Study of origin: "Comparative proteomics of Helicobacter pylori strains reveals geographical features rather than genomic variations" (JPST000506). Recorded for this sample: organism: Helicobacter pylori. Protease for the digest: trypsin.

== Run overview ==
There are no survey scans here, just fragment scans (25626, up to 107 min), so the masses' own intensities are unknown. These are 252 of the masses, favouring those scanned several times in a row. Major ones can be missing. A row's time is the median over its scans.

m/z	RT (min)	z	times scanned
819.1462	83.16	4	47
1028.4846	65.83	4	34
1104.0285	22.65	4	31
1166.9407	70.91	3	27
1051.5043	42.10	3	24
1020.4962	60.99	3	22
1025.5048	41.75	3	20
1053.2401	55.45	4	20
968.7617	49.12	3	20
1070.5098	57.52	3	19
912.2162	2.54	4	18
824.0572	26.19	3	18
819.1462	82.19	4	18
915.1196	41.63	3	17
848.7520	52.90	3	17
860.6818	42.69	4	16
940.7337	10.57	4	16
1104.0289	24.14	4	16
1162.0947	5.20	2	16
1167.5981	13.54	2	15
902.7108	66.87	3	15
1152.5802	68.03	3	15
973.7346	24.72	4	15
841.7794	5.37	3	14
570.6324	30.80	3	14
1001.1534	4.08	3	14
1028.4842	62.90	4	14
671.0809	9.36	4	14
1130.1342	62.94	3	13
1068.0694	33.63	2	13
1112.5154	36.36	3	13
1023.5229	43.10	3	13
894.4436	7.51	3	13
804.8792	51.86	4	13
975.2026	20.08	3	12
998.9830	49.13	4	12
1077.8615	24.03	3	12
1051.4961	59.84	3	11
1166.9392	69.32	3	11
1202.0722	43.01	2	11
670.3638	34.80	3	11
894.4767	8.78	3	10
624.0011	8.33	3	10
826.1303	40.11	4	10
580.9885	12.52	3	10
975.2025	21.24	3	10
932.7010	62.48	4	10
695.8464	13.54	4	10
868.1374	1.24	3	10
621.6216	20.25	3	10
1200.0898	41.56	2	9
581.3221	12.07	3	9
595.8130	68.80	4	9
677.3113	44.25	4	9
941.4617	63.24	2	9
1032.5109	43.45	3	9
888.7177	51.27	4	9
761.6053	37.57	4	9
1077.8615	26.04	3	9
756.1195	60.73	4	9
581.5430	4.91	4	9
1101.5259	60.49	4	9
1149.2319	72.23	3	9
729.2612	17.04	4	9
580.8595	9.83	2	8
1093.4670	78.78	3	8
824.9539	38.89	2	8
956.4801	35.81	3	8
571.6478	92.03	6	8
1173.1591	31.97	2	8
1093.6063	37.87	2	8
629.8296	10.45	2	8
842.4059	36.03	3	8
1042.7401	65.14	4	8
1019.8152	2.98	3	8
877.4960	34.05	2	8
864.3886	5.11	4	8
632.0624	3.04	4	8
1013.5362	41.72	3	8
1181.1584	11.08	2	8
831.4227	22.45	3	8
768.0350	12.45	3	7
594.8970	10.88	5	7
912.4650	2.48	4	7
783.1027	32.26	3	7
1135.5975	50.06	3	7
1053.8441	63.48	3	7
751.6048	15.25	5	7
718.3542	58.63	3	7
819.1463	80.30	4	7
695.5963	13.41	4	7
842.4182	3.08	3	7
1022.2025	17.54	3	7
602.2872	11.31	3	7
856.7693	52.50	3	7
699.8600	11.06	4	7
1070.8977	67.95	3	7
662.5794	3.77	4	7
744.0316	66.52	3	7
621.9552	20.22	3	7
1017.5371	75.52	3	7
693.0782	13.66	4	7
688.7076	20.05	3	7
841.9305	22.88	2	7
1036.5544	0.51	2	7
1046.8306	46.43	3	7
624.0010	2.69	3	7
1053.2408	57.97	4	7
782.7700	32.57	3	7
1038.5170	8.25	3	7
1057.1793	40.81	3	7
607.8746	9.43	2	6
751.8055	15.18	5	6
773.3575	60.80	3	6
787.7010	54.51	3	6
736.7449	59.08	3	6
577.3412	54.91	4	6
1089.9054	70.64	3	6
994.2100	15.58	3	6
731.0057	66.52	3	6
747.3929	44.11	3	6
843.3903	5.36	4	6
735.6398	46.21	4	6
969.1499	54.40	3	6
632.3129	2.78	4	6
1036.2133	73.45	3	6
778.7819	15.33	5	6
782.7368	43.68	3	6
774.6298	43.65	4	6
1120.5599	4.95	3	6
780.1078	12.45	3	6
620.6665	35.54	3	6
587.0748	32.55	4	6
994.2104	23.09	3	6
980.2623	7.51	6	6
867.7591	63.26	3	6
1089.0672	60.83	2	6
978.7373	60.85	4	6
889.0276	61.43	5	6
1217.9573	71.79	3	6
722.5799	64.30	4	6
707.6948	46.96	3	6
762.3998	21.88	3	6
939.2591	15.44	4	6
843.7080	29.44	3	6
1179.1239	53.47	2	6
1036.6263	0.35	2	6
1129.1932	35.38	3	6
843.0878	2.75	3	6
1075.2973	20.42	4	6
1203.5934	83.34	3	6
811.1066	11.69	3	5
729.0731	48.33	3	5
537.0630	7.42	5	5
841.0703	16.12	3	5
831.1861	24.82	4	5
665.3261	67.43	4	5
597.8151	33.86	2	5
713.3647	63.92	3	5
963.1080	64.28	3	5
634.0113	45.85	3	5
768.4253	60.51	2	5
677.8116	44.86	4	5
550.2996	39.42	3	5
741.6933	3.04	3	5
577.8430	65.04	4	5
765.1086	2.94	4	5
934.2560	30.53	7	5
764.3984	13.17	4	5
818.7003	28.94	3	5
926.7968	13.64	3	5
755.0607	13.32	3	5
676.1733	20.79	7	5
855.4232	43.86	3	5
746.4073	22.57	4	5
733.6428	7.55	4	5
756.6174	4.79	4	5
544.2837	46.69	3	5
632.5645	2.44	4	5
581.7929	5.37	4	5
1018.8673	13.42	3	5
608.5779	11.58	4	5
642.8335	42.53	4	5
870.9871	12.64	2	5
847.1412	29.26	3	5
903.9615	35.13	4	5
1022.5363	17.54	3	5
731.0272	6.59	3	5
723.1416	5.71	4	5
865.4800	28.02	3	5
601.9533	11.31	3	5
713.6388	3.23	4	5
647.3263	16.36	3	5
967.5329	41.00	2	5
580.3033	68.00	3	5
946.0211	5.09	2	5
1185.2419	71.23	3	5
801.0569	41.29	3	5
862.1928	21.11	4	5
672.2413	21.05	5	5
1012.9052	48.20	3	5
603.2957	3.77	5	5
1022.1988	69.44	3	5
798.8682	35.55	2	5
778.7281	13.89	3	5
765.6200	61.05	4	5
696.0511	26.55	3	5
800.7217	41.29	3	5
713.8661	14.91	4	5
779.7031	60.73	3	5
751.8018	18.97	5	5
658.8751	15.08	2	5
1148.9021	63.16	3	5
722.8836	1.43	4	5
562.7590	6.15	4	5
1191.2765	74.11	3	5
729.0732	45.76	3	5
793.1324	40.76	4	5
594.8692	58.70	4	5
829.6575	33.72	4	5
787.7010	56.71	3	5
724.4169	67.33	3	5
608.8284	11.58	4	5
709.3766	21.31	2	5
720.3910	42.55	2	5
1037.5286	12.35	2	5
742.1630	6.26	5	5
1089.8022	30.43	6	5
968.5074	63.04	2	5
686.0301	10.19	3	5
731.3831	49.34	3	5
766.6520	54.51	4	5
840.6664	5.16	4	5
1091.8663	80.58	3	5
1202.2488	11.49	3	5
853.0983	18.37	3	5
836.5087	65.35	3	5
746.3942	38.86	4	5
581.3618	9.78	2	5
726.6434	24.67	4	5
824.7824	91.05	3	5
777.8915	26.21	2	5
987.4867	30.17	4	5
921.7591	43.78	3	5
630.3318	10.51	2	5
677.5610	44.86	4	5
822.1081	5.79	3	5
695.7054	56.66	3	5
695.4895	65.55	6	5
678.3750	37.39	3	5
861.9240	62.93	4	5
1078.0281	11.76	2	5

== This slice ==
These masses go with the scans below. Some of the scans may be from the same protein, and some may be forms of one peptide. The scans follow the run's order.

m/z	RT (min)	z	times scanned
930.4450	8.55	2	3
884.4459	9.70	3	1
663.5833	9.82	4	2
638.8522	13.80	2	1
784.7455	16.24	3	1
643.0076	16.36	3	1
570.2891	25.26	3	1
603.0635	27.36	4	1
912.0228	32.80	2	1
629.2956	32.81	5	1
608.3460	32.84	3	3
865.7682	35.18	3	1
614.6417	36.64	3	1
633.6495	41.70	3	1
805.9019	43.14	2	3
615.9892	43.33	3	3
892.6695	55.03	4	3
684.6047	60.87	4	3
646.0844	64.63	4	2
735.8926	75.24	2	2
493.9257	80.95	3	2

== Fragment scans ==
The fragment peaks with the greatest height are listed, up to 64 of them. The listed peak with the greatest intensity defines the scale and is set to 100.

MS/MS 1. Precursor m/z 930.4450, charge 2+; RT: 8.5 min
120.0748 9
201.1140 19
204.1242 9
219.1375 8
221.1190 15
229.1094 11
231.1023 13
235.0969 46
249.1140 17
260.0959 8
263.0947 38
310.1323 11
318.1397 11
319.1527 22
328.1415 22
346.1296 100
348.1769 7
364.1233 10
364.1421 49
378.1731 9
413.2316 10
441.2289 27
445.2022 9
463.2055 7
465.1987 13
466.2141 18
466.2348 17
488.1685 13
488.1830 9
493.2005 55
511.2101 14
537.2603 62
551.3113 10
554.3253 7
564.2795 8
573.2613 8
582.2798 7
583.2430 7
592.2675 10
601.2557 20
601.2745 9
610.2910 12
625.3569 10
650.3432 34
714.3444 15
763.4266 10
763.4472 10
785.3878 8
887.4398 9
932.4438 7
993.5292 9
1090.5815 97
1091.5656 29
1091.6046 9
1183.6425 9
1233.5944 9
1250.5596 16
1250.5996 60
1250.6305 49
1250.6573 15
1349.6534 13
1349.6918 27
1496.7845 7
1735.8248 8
Peak labels:
y9 1090.5815
y4 537.2603
y10 1250.5996
b4-H2O 493.2005
y5 650.3432
y11 1349.6918
y3 466.2348
b4 511.2101
b5 610.2910
y6 763.4266
b5-H2O 592.2675
internal PTEIIA 625.3569
y8 993.5292
internal C[Carbamidomethyl]PTE 488.1830
y10-NH3 1233.5944
Rank 1: DFTFVC[Carbamidomethyl]PTEIIAFD[Carbamidomethyl]K
Est. probability: 65%
Also possible: DFTFVC[Carbamidomethyl]PTEIIAFDK[Carbamidomethyl] (confidence 5%); something unlisted (confidence 30%)
Positional isomers that this scan does not fully resolve.
Source protein: Alkyl hydroperoxide reductase C (ahpC, P21762), if the peptide is right

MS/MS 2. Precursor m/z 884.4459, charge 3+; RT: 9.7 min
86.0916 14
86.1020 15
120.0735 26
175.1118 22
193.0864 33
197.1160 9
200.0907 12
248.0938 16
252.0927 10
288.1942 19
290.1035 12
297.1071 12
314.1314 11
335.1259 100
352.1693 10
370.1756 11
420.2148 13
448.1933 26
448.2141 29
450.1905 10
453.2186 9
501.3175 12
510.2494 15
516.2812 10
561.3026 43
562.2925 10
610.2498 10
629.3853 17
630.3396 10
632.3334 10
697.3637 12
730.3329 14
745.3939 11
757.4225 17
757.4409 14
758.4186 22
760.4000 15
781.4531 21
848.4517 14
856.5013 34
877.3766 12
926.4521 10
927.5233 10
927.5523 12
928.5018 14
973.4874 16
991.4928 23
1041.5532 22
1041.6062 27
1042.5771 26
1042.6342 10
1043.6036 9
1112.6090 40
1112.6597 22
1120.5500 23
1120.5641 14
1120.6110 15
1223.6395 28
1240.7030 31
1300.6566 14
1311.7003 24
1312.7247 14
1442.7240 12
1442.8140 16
Peak labels:
b4 561.3026
y10 1112.6090
y7 856.5013
b3 448.2141
y11-NH3 1223.6395
y12 1311.7003
b10-H2O 1120.5500
b9 991.4928
y6 757.4225
y5 629.3853
b9-H2O 973.4874
b6 760.4000
y4 501.3175
b5 632.3334
y8 927.5233
Rank 1: [Carbamidomethyl]-YNILAQSGSFAMAQANAVQQNVLR
Est. probability: 75%
Also possible: something unlisted (confidence 25%)
Source protein: Flagellin B (flaB, Q07911), if the peptide is right

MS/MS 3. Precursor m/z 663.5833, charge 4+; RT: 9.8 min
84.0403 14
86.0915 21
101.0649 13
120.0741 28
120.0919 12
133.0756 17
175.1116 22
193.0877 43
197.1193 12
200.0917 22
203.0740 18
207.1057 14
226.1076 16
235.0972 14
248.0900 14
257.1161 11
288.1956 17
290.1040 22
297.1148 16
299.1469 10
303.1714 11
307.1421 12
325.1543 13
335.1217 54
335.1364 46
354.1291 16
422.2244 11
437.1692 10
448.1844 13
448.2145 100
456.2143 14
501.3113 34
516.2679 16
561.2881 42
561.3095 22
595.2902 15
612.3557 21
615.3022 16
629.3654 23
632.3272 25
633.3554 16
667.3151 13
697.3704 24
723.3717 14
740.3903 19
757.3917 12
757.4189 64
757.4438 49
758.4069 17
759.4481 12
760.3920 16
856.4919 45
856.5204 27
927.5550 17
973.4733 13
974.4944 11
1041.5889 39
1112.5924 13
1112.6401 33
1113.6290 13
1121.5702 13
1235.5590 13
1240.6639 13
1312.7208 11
Peak labels:
b3 448.2145
y6 757.4189
b2 335.1364
y7 856.4919
y9 1041.5889
y4 501.3113
b5 632.3272
y5 629.3654
b4 561.3095
y5-NH3 612.3557
y6-NH3 740.3903
y2 288.1956
b6 760.3920
b5-NH3 615.3022
b9-H2O 973.4733
y10 1112.5924
y11 1240.6639
a2 307.1421
y14++ 757.3917
Rank 1: [Carbamidomethyl]-YNILAQSGSFAMAQANAVQQNVLR
Est. probability: 70%
Also possible: something unlisted (confidence 30%)
Source protein: Flagellin B (flaB, Q07911), if the peptide is right

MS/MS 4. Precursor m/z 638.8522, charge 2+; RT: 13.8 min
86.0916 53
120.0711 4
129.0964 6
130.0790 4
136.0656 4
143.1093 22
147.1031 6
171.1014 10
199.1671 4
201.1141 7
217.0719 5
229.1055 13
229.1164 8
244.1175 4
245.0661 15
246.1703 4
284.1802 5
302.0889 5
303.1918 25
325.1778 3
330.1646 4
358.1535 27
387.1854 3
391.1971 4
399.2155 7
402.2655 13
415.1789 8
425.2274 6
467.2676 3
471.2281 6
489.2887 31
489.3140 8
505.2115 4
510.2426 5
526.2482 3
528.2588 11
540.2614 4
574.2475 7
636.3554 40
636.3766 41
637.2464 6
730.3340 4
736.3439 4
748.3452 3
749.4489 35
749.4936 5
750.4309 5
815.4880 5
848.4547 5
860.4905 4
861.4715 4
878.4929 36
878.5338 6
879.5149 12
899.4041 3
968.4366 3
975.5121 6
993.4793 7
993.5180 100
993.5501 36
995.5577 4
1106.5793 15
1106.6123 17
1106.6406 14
Peak labels:
y9 993.5180
y6 636.3766
y8 878.4929
y7 749.4489
y10 1106.6123
y4 402.2655
b5 528.2588
b4 399.2155
y9-H2O 975.5121
b5-H2O 510.2426
internal FSVG 391.1971
y8-H2O 860.4905
y8-NH3 861.4715
Rank 1: GLIDEIFSVGVK
Est. probability: 99%
Source protein: Flagellum-specific ATP synthase (fliI, O07025)

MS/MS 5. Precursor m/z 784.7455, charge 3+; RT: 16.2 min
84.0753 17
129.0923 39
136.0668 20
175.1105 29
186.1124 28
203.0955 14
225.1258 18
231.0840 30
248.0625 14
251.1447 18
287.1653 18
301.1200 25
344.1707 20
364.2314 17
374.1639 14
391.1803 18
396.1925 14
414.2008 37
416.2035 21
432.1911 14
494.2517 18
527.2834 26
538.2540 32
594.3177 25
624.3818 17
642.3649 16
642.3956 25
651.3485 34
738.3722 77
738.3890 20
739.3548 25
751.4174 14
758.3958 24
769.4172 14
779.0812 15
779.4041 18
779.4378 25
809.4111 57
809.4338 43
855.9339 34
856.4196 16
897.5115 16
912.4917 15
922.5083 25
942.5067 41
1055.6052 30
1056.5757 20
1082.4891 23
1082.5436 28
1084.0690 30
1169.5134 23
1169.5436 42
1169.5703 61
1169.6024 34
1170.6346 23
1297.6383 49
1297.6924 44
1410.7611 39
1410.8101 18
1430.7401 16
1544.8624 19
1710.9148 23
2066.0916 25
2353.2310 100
Peak labels:
y6 738.3722
y10 1169.5703
y7 809.4111
y11 1297.6383
b8 942.5067
y12 1410.7611
y5 651.3485
y14++ 855.9339
y4 538.2540
b9 1055.6052
y18++ 1084.0690
y9 1082.5436
b7 779.4378
y17 2066.0916
y8 922.5083
b6-H2O 624.3818
b12 1430.7401
y15++ 912.4917
parent-NH3+++ 779.0812
internal SC[Carbamidomethyl]LA 432.1911
y3-NH3 374.1639
Rank 1: GKTELIHYIKSC[Carbamidomethyl]LASLFTDR
Est. probability: 99%
Source protein: Phosphoenolpyruvate synthase (ppsA, Q9ZMV4)

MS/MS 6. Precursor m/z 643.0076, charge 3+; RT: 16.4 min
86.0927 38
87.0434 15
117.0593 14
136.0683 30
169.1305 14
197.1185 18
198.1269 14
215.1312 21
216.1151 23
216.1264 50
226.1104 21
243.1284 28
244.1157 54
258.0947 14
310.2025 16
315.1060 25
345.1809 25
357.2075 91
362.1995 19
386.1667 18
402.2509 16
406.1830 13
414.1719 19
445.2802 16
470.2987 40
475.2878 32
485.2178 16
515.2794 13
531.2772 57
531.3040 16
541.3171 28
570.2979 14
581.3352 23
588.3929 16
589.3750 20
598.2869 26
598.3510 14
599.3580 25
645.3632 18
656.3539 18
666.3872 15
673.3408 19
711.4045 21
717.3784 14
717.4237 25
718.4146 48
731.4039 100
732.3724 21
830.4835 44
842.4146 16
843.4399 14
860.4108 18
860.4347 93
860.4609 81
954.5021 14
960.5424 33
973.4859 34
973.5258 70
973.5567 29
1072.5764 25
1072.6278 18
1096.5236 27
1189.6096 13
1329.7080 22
Peak labels:
y6 731.4039
y7 860.4347
b3 357.2075
y8 973.5258
y4 531.2772
b4 470.2987
y9 1072.5764
y11 1329.7080
y3 402.2509
b6 598.3510
b9 954.5021
Rank 1: [Carbamidomethyl]-SVLIAGPC[Carbamidomethyl]VIESLENLR
Est. probability: 40%
Also possible: something unlisted (confidence 60%)
Source protein: 2-dehydro-3-deoxyphosphooctonate aldolase (kdsA, P56060), if the peptide is right

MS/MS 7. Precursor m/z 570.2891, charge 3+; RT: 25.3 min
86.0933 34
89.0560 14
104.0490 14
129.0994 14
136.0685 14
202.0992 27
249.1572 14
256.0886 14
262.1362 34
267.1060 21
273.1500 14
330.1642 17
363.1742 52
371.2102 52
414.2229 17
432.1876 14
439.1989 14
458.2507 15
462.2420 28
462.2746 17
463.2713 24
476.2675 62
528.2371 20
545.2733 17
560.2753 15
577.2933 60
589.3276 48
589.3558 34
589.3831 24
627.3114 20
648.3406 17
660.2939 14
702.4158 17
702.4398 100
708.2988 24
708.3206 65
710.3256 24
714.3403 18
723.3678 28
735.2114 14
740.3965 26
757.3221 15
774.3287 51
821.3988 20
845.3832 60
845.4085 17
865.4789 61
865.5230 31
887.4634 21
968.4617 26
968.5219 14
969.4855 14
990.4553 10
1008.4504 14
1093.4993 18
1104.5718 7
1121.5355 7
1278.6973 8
Peak labels:
y6 708.3206
y5 577.2933
b7-NH3 723.3678
b7 740.3965
b8 887.4634
b5 528.2371
b6 627.3114
y11++ 648.3406
y4 462.2746
y5-NH3 560.2753
Rank 1: NQGLDVLFIMDSVTR as its M+1 isotope
Est. probability: 99%
Source protein: Flagellum-specific ATP synthase (fliI, O07025)

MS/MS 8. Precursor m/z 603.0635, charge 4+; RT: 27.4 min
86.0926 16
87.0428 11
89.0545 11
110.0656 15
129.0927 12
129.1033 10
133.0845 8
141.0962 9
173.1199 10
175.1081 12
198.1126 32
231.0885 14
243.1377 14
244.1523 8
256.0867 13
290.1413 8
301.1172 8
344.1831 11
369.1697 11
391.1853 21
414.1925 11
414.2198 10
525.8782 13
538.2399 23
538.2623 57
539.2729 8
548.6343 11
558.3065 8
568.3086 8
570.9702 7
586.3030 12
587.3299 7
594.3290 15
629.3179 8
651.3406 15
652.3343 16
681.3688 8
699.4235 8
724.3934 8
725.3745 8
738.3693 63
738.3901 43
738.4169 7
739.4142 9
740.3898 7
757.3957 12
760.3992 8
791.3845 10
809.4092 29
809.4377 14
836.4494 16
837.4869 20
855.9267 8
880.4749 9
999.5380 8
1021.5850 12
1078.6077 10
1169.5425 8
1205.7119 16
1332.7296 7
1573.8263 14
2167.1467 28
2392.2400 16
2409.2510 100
Compared with scan 5, this peptide measures about 57.01 Da heavier. Recurring here: that scan's y4, y5, y6, y7 and y14++. Moved by the same mass: that scan's b7 to 836.4494, b8 to 999.5380.
Peak labels:
parent 2409.2510
y6 738.3693
y4 538.2623
y7 809.4092
y18 2167.1467
y3 391.1853
b7 836.4494
y5 651.3406
y13 1573.8263
y7-H2O 791.3845
y14++ 855.9267
b5-H2O 568.3086
y2 290.1413
b8 999.5380
y10 1169.5425
y14+++ 570.9702
Rank 1: [Carbamidomethyl]-GKTELIHYIKSC[Carbamidomethyl]LASLFTDR
Est. probability: 55%
Also possible: GK[Carbamidomethyl]TELIHYIKSC[Carbamidomethyl]LASLFTDR (confidence 15%); something unlisted (confidence 30%)
Positional isomers that this scan does not fully resolve.
Source protein: Phosphoenolpyruvate synthase (ppsA, Q9ZMV4), if the peptide is right

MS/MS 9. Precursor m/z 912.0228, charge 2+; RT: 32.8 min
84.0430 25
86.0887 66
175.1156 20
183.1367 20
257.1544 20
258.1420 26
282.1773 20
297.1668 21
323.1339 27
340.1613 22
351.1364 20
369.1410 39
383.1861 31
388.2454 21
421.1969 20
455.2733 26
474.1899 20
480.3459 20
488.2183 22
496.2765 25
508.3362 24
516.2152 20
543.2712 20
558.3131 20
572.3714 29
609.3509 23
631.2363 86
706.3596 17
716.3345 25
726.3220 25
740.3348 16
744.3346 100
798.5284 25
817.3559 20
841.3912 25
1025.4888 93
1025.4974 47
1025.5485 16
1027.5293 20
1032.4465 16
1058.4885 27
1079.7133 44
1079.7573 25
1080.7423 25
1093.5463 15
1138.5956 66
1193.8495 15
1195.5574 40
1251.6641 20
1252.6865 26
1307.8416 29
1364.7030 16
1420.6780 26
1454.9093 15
Peak labels:
b7 744.3346
b6 631.2363
b11 1138.5956
b10 1025.4974
y10 1079.7133
y12 1307.8416
y5 572.3714
y2-NH3 258.1420
b7-H2O 726.3220
a7 716.3345
immonium Q-NH3 84.0430
b8 841.3912
b8++ 421.1969
b12 1251.6641
b4-H2O 351.1364
b5 516.2152
y13 1454.9093
Rank 1: SGSHFDLPIALLIALQK
Est. probability: 99%
Source protein: YifB family Mg chelatase-like AAA ATPase (F7218_04555, A0A7K1P0C2)

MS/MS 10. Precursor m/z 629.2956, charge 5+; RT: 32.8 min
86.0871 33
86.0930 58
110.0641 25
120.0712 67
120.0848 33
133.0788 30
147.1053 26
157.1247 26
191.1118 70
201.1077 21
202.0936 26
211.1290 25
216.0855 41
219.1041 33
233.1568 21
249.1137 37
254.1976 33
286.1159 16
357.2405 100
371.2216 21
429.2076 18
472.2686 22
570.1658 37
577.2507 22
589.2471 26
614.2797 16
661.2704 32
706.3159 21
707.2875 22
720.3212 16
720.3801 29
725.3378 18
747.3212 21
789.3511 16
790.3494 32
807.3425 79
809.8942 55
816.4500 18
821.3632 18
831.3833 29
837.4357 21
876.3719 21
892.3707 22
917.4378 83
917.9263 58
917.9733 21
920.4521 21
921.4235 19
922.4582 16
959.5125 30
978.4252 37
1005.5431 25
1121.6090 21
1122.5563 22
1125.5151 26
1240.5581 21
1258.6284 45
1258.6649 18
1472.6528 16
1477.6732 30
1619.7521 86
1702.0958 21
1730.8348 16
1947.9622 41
Peak labels:
y15++ 917.4378
b7 807.3425
y13++ 809.8942
y10 1258.6284
y4 472.2686
b5 577.2507
b6 706.3159
b8 920.4521
b7-H2O 789.3511
Rank 1: AFDDKETIEFISQSSWHYFTTHN[Deamidated]PLK
Est. probability: 60%
Also possible: something unlisted (confidence 40%)
Source protein: Ribosomal protein L11 methyltransferase (prmA, A0A7K1NYS3), if the peptide is right

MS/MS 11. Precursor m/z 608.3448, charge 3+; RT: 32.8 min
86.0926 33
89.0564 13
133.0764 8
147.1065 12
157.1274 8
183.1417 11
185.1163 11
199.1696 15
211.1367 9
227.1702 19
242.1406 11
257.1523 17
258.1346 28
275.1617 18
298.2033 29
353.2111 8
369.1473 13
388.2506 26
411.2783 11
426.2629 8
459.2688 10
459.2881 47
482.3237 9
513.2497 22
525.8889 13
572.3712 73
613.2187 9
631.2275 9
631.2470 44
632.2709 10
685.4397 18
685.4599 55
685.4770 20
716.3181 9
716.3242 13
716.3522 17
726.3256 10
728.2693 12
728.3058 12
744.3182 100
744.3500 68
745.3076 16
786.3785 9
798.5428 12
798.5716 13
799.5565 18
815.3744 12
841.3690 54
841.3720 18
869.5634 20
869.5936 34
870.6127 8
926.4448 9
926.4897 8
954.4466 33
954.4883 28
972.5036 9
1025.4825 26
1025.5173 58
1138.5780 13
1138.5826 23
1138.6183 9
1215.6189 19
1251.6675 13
The same neutral mass as scan 9, at another charge and at about the same time. The peaks in common include that scan's b6, b7, b8, b10, b11, b12 and y5.
Peak labels:
b7 744.3182
y5 572.3712
b10 1025.5173
y6 685.4599
y4 459.2881
b6 631.2470
y8 869.5936
b9 954.4466
y3 388.2506
b11 1138.5826
b10++ 513.2497
b8 841.3720
b12 1251.6675
b4 369.1473
y7 798.5428
b7-H2O 726.3256
Rank 1: SGSHFDLPIALLIALQK
Est. probability: 99%
Source protein: YifB family Mg chelatase-like AAA ATPase (F7218_04555, A0A7K1P0C2)

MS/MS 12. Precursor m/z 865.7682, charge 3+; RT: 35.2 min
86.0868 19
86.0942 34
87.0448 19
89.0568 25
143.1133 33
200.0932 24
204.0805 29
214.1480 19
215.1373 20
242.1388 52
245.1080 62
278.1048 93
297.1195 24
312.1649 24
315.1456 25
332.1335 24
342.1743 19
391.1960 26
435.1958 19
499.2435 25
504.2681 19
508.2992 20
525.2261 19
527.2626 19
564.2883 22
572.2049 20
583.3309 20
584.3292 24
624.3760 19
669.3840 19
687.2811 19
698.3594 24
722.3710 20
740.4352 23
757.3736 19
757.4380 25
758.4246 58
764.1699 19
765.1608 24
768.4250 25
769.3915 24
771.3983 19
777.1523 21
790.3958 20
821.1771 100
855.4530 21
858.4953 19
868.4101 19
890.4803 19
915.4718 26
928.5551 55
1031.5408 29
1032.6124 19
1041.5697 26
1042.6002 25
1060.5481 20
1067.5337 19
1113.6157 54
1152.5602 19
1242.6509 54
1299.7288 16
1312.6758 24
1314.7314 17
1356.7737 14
Peak labels: no assignments
Rank 1: no confident match

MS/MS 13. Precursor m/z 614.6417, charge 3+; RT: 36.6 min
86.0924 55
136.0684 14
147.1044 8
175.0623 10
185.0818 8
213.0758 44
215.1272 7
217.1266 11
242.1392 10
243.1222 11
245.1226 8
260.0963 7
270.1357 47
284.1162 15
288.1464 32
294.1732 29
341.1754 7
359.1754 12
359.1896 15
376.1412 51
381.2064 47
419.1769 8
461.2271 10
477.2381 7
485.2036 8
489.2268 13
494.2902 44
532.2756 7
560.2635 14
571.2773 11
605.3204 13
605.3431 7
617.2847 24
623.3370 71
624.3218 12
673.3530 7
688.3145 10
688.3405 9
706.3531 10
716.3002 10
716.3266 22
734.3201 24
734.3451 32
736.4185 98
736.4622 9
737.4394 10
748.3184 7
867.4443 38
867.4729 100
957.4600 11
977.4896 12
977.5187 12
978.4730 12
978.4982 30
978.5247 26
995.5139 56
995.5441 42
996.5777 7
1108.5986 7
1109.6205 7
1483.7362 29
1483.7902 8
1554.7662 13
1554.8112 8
Peak labels:
y7 867.4729
y6 736.4185
y5 623.3370
y8 995.5139
y3 381.2064
y4 494.2902
b7 734.3451
y8-NH3 978.4982
y2 294.1732
y12 1483.7362
internal PDYLQ 617.2847
b7-H2O 716.3266
b4 359.1896
internal PDYL 489.2268
y5-H2O 605.3204
y13 1554.7662
y8-H2O 977.5187
b9-H2O 957.4600
b6 571.2773
b4-H2O 341.1754
y9 1108.5986
Rank 1: SSIAPDYLQMIELSFK
Est. probability: 99%
Source protein: a variant or close relative of Chaperone protein DnaJ (dnaJ, A0AB73QFQ2)

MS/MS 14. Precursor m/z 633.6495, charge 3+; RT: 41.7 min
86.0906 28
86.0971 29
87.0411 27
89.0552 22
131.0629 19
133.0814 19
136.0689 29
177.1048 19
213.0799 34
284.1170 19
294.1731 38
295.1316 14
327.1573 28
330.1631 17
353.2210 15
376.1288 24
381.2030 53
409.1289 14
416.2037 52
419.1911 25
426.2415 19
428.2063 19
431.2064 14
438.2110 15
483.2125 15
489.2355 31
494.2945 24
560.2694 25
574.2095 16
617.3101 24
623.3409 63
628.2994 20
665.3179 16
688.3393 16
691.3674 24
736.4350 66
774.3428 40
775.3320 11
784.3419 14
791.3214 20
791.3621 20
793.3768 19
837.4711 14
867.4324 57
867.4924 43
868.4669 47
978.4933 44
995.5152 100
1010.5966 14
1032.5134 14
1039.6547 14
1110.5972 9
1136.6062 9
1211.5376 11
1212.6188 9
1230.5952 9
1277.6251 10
Peak labels:
y8 995.5152
y6 736.4350
y5 623.3409
y8-NH3 978.4933
internal PDYL 489.2355
immonium L/I 86.0971
y4 494.2945
b6 628.2994
b7 791.3621
b9 1032.5134
Rank 1: [Carbamidomethyl]-SSIAPDYLQMIELSFK
Est. probability: 25%
Also possible: something unlisted (confidence 75%)
Source protein: a variant or close relative of Chaperone protein DnaJ (dnaJ, A0AB73QFQ2), if the peptide is right

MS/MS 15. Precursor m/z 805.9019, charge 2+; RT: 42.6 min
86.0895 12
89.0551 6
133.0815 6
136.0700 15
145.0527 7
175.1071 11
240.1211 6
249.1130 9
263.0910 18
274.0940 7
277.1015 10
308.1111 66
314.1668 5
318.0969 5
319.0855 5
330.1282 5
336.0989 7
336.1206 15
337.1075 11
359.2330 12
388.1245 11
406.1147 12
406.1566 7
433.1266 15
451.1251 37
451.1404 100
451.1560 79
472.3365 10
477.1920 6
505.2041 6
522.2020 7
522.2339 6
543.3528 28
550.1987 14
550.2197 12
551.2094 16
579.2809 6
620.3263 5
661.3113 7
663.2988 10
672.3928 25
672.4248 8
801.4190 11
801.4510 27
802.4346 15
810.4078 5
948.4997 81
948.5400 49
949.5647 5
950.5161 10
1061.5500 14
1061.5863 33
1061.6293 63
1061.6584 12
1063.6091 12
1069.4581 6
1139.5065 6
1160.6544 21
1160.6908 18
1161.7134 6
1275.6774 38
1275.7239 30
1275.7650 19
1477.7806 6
Peak labels:
b3 451.1404
y8 948.4997
y11 1275.6774
y9 1061.5863
y5 543.3528
y7 801.4510
y6 672.3928
y10 1160.6544
b3-H2O 433.1266
b2 336.1206
y3 359.2330
b4 550.2197
b5 663.2988
internal FEE 406.1566
internal FEEA 477.1920
b9 1139.5065
internal EAI 314.1668
internal EEA 330.1282
Rank 1: [Carbamidomethyl]-DYDVLFEEAIALR
Est. probability: 40%
Also possible: D[Carbamidomethyl]YDVLFEEAIALR (confidence 25%); something unlisted (confidence 35%)
Positional isomers that this scan does not fully resolve.
Source protein: Alkyl hydroperoxide reductase C (ahpC, P21762), if the peptide is right

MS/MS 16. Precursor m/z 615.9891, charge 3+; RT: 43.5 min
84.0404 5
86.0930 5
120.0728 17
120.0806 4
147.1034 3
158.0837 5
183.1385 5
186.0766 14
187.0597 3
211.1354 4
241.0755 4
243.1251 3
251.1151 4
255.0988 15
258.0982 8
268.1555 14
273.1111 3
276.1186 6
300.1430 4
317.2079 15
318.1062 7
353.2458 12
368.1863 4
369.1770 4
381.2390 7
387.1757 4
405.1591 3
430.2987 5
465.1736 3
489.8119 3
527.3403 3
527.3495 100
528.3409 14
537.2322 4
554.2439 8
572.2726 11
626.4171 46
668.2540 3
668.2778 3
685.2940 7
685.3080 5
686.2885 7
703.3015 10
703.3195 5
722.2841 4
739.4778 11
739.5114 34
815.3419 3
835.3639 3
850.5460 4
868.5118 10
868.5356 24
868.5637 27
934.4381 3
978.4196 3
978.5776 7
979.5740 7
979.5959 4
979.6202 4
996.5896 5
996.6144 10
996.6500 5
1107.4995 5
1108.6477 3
Peak labels:
y5 527.3495
y6 626.4171
y7 739.5114
y8 868.5637
b6 572.2726
y9 996.6144
b7 703.3015
b7-H2O 685.2940
y9-NH3 979.5740
b7-NH3 686.2885
y4 430.2987
b10 1107.4995
b4-NH3 369.1770
y8-H2O 850.5460
immonium F 120.0806
b4-H2O 368.1863
b9 978.4196
y9-H2O++ 489.8119
Rank 1: NASIGEMFQELVPIGIK
Est. probability: 99%
Source protein: Phosphoenolpyruvate synthase (ppsA, Q9ZMV4)

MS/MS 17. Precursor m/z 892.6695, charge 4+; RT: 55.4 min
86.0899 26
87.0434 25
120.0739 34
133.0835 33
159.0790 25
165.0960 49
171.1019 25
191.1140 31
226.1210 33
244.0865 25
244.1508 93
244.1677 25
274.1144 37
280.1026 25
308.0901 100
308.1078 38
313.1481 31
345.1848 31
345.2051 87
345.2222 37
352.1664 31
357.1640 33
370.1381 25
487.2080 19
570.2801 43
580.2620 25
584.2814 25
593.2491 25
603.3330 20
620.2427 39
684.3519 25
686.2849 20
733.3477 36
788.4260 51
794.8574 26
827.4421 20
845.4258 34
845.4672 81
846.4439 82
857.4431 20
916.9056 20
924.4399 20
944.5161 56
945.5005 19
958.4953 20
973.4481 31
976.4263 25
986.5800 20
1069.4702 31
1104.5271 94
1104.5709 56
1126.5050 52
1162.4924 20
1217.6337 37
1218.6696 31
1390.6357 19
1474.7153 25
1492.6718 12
Peak labels: no assignments
Rank 1: unidentified

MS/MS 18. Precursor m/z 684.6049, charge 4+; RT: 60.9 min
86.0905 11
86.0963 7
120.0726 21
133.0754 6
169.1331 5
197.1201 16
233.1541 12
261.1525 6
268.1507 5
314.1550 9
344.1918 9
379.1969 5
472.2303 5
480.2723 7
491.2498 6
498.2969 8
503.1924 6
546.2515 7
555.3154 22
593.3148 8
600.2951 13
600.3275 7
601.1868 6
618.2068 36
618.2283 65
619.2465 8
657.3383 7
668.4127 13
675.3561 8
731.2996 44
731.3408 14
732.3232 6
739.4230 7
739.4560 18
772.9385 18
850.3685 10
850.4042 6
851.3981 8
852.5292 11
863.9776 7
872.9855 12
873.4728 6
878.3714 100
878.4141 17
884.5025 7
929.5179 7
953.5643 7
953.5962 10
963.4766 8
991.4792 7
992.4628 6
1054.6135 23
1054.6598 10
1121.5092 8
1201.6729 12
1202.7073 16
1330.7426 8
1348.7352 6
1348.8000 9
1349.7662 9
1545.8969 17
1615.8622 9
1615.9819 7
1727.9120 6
Peak labels:
b7 878.3714
b5 618.2283
b6 731.2996
y10 1054.6135
y5 555.3154
y7 739.4560
y14++ 772.9385
y6 668.4127
y11 1201.6729
y16++ 872.9855
y8 852.5292
internal PVF 344.1918
y4 498.2969
y12-H2O 1330.7426
y16-H2O++ 863.9776
y9 953.5643
b8 991.4792
y17++ 929.5179
immonium L/I 86.0963
y16-NH3 1727.9120
y12 1348.7352
b5-NH3 601.1868
b4 503.1924
Rank 1: REGC[Carbamidomethyl]DLFIEAPVFFTTIALGHTIK
Est. probability: 99%
Source protein: Chaperone protein DnaJ (dnaJ, A0AB73QFQ2)

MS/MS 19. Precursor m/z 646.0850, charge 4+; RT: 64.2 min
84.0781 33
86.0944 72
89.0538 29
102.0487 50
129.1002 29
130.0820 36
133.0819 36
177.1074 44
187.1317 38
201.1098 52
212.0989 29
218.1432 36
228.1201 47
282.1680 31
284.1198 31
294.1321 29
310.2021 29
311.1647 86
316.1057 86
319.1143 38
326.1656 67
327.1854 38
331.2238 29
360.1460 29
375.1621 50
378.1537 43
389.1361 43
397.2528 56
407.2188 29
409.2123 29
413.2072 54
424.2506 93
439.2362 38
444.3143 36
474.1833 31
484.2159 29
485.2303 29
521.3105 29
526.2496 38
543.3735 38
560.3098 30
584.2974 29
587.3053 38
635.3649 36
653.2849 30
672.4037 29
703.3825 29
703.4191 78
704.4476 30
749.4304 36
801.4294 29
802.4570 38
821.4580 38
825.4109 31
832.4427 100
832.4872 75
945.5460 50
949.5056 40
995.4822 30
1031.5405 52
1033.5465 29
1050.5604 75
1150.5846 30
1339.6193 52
Peak labels:
b4 424.2506
y6 703.4191
b10 1050.5604
immonium L/I 86.0944
y8 945.5460
b9 949.5056
internal PIDAE 526.2496
b8-H2O 802.4570
b7 749.4304
y4 444.3143
b5 521.3105
b2 212.0989
Rank 1: NPVLPIDAETLSADEALEC[Carbamidomethyl]VLLAK
Est. probability: 90%
Source protein: Biotin synthase (bioB, O25956)

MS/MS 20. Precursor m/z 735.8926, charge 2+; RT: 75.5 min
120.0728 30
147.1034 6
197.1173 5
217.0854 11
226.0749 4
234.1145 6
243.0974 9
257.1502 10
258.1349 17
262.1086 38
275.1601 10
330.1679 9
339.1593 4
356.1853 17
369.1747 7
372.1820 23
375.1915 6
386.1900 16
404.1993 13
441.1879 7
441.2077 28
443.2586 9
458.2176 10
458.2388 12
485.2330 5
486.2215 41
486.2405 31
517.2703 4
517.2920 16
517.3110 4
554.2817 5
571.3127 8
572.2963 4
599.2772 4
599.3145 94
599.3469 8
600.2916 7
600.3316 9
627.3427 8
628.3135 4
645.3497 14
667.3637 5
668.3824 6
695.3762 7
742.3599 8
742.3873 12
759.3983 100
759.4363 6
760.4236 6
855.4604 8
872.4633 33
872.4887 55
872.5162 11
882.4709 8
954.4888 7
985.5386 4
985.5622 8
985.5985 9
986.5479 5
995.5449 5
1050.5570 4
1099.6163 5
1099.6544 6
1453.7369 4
Peak labels:
y6 759.3983
b5 599.3145
y7 872.4887
b4 486.2405
y4 517.2920
y5 645.3497
a4 458.2388
y7-NH3 855.4604
y5-H2O 627.3427
y6-NH3 742.3599
y8 985.5622
b6-NH3 695.3762
b8 954.4888
internal NQLE 485.2330
y9 1099.6163
b9-NH3 1050.5570
Rank 1: [Gln->pyro-Glu]-QLFNLINQLEQK
Est. probability: 99%
Source protein: Uncharacterized protein (B0X56_03715, A0ABD6QXL6)

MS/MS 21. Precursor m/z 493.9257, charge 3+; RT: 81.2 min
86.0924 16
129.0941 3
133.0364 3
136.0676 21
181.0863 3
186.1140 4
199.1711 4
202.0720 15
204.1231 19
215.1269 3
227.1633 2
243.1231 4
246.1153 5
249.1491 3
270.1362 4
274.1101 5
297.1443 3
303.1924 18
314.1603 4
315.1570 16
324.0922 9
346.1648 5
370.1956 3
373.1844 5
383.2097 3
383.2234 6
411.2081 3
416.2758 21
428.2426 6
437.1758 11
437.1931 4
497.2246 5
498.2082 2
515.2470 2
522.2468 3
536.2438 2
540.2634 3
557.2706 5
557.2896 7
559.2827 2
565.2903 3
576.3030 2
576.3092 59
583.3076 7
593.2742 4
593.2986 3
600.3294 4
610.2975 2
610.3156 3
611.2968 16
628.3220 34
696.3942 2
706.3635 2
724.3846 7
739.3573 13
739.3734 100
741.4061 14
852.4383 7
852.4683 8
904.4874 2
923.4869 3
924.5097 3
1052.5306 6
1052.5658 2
Peak labels:
y6 739.3734
y5 576.3092
b6 628.3220
y4 416.2758
immonium L/I 86.0924
b6-NH3 611.2968
b3 315.1570
b7 741.4061
y7 852.4683
y10++ 583.3076
b5 557.2896
b7-NH3 724.3846
b4 428.2426
y9 1052.5306
internal C[Carbamidomethyl]LV 373.1844
a6 600.3294
b6-H2O 610.3156
y8 923.4869
y6++ 370.1956
b5-NH3 540.2634
b8 904.4874
y5-NH3 559.2827
internal YC[Carbamidomethyl]LV 536.2438
Rank 1: SNLLEALYC[Carbamidomethyl]LVGK
Est. probability: 99%
Source protein: ATPase AAA (AA973_01780, A0A1A9H824)

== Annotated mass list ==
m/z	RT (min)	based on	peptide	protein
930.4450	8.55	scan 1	DFTFVC[Carbamidomethyl]PTEIIAFD[Carbamidomethyl]K (uncertain)	ahpC, if the peptide is right
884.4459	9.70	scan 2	[Carbamidomethyl]-YNILAQSGSFAMAQANAVQQNVLR (uncertain)	flaB, if the peptide is right
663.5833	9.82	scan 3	[Carbamidomethyl]-YNILAQSGSFAMAQANAVQQNVLR (uncertain)	flaB, if the peptide is right
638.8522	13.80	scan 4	GLIDEIFSVGVK	fliI
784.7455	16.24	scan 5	GKTELIHYIKSC[Carbamidomethyl]LASLFTDR	ppsA
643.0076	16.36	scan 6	[Carbamidomethyl]-SVLIAGPC[Carbamidomethyl]VIESLENLR (only a guess)	kdsA, if the peptide is right
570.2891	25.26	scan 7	NQGLDVLFIMDSVTR as its M+1 isotope	fliI
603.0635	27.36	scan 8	[Carbamidomethyl]-GKTELIHYIKSC[Carbamidomethyl]LASLFTDR (uncertain)	ppsA, if the peptide is right
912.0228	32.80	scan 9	SGSHFDLPIALLIALQK	YifB family Mg chelatase-like AAA ATPase (A0A7K1P0C2)
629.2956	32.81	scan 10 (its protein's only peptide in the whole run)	AFDDKETIEFISQSSWHYFTTHN[Deamidated]PLK (uncertain)	prmA, if the peptide is right (rests on one peptide)
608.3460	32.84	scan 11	SGSHFDLPIALLIALQK	YifB family Mg chelatase-like AAA ATPase (A0A7K1P0C2)
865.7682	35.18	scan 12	unlabelled	-
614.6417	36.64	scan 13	SSIAPDYLQMIELSFK	a variant or close relative of dnaJ
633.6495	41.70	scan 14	[Carbamidomethyl]-SSIAPDYLQMIELSFK (only a guess)	a variant or close relative of dnaJ, if the peptide is right
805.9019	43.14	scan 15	[Carbamidomethyl]-DYDVLFEEAIALR (only a guess)	ahpC, if the peptide is right
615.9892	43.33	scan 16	NASIGEMFQELVPIGIK	ppsA
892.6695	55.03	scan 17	unlabelled	-
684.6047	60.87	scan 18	REGC[Carbamidomethyl]DLFIEAPVFFTTIALGHTIK	dnaJ
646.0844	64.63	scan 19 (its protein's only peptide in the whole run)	NPVLPIDAETLSADEALEC[Carbamidomethyl]VLLAK	bioB (rests on one peptide)
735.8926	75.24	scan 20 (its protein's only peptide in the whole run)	[Gln->pyro-Glu]-QLFNLINQLEQK	Uncharacterized protein (A0ABD6QXL6) (rests on one peptide)
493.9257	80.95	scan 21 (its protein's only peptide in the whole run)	SNLLEALYC[Carbamidomethyl]LVGK	ATPase AAA (A0A1A9H824) (rests on one peptide)

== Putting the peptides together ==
- Scans 4 and 7: 2 peptides of Flagellum-specific ATP synthase (fliI, O07025). These scans cover residues 135-146 and 243-257 of its 434 residues.
- Scans 5 and 16: 2 peptides of Phosphoenolpyruvate synthase (ppsA, Q9ZMV4). These scans cover residues 22-38 and 148-167 of its 812 residues. Scan 8 may belong here too.
- Scans 13 and 18: 2 peptides of Chaperone protein DnaJ (dnaJ, A0AB73QFQ2) or of its close relatives. Scan 14 may belong here too.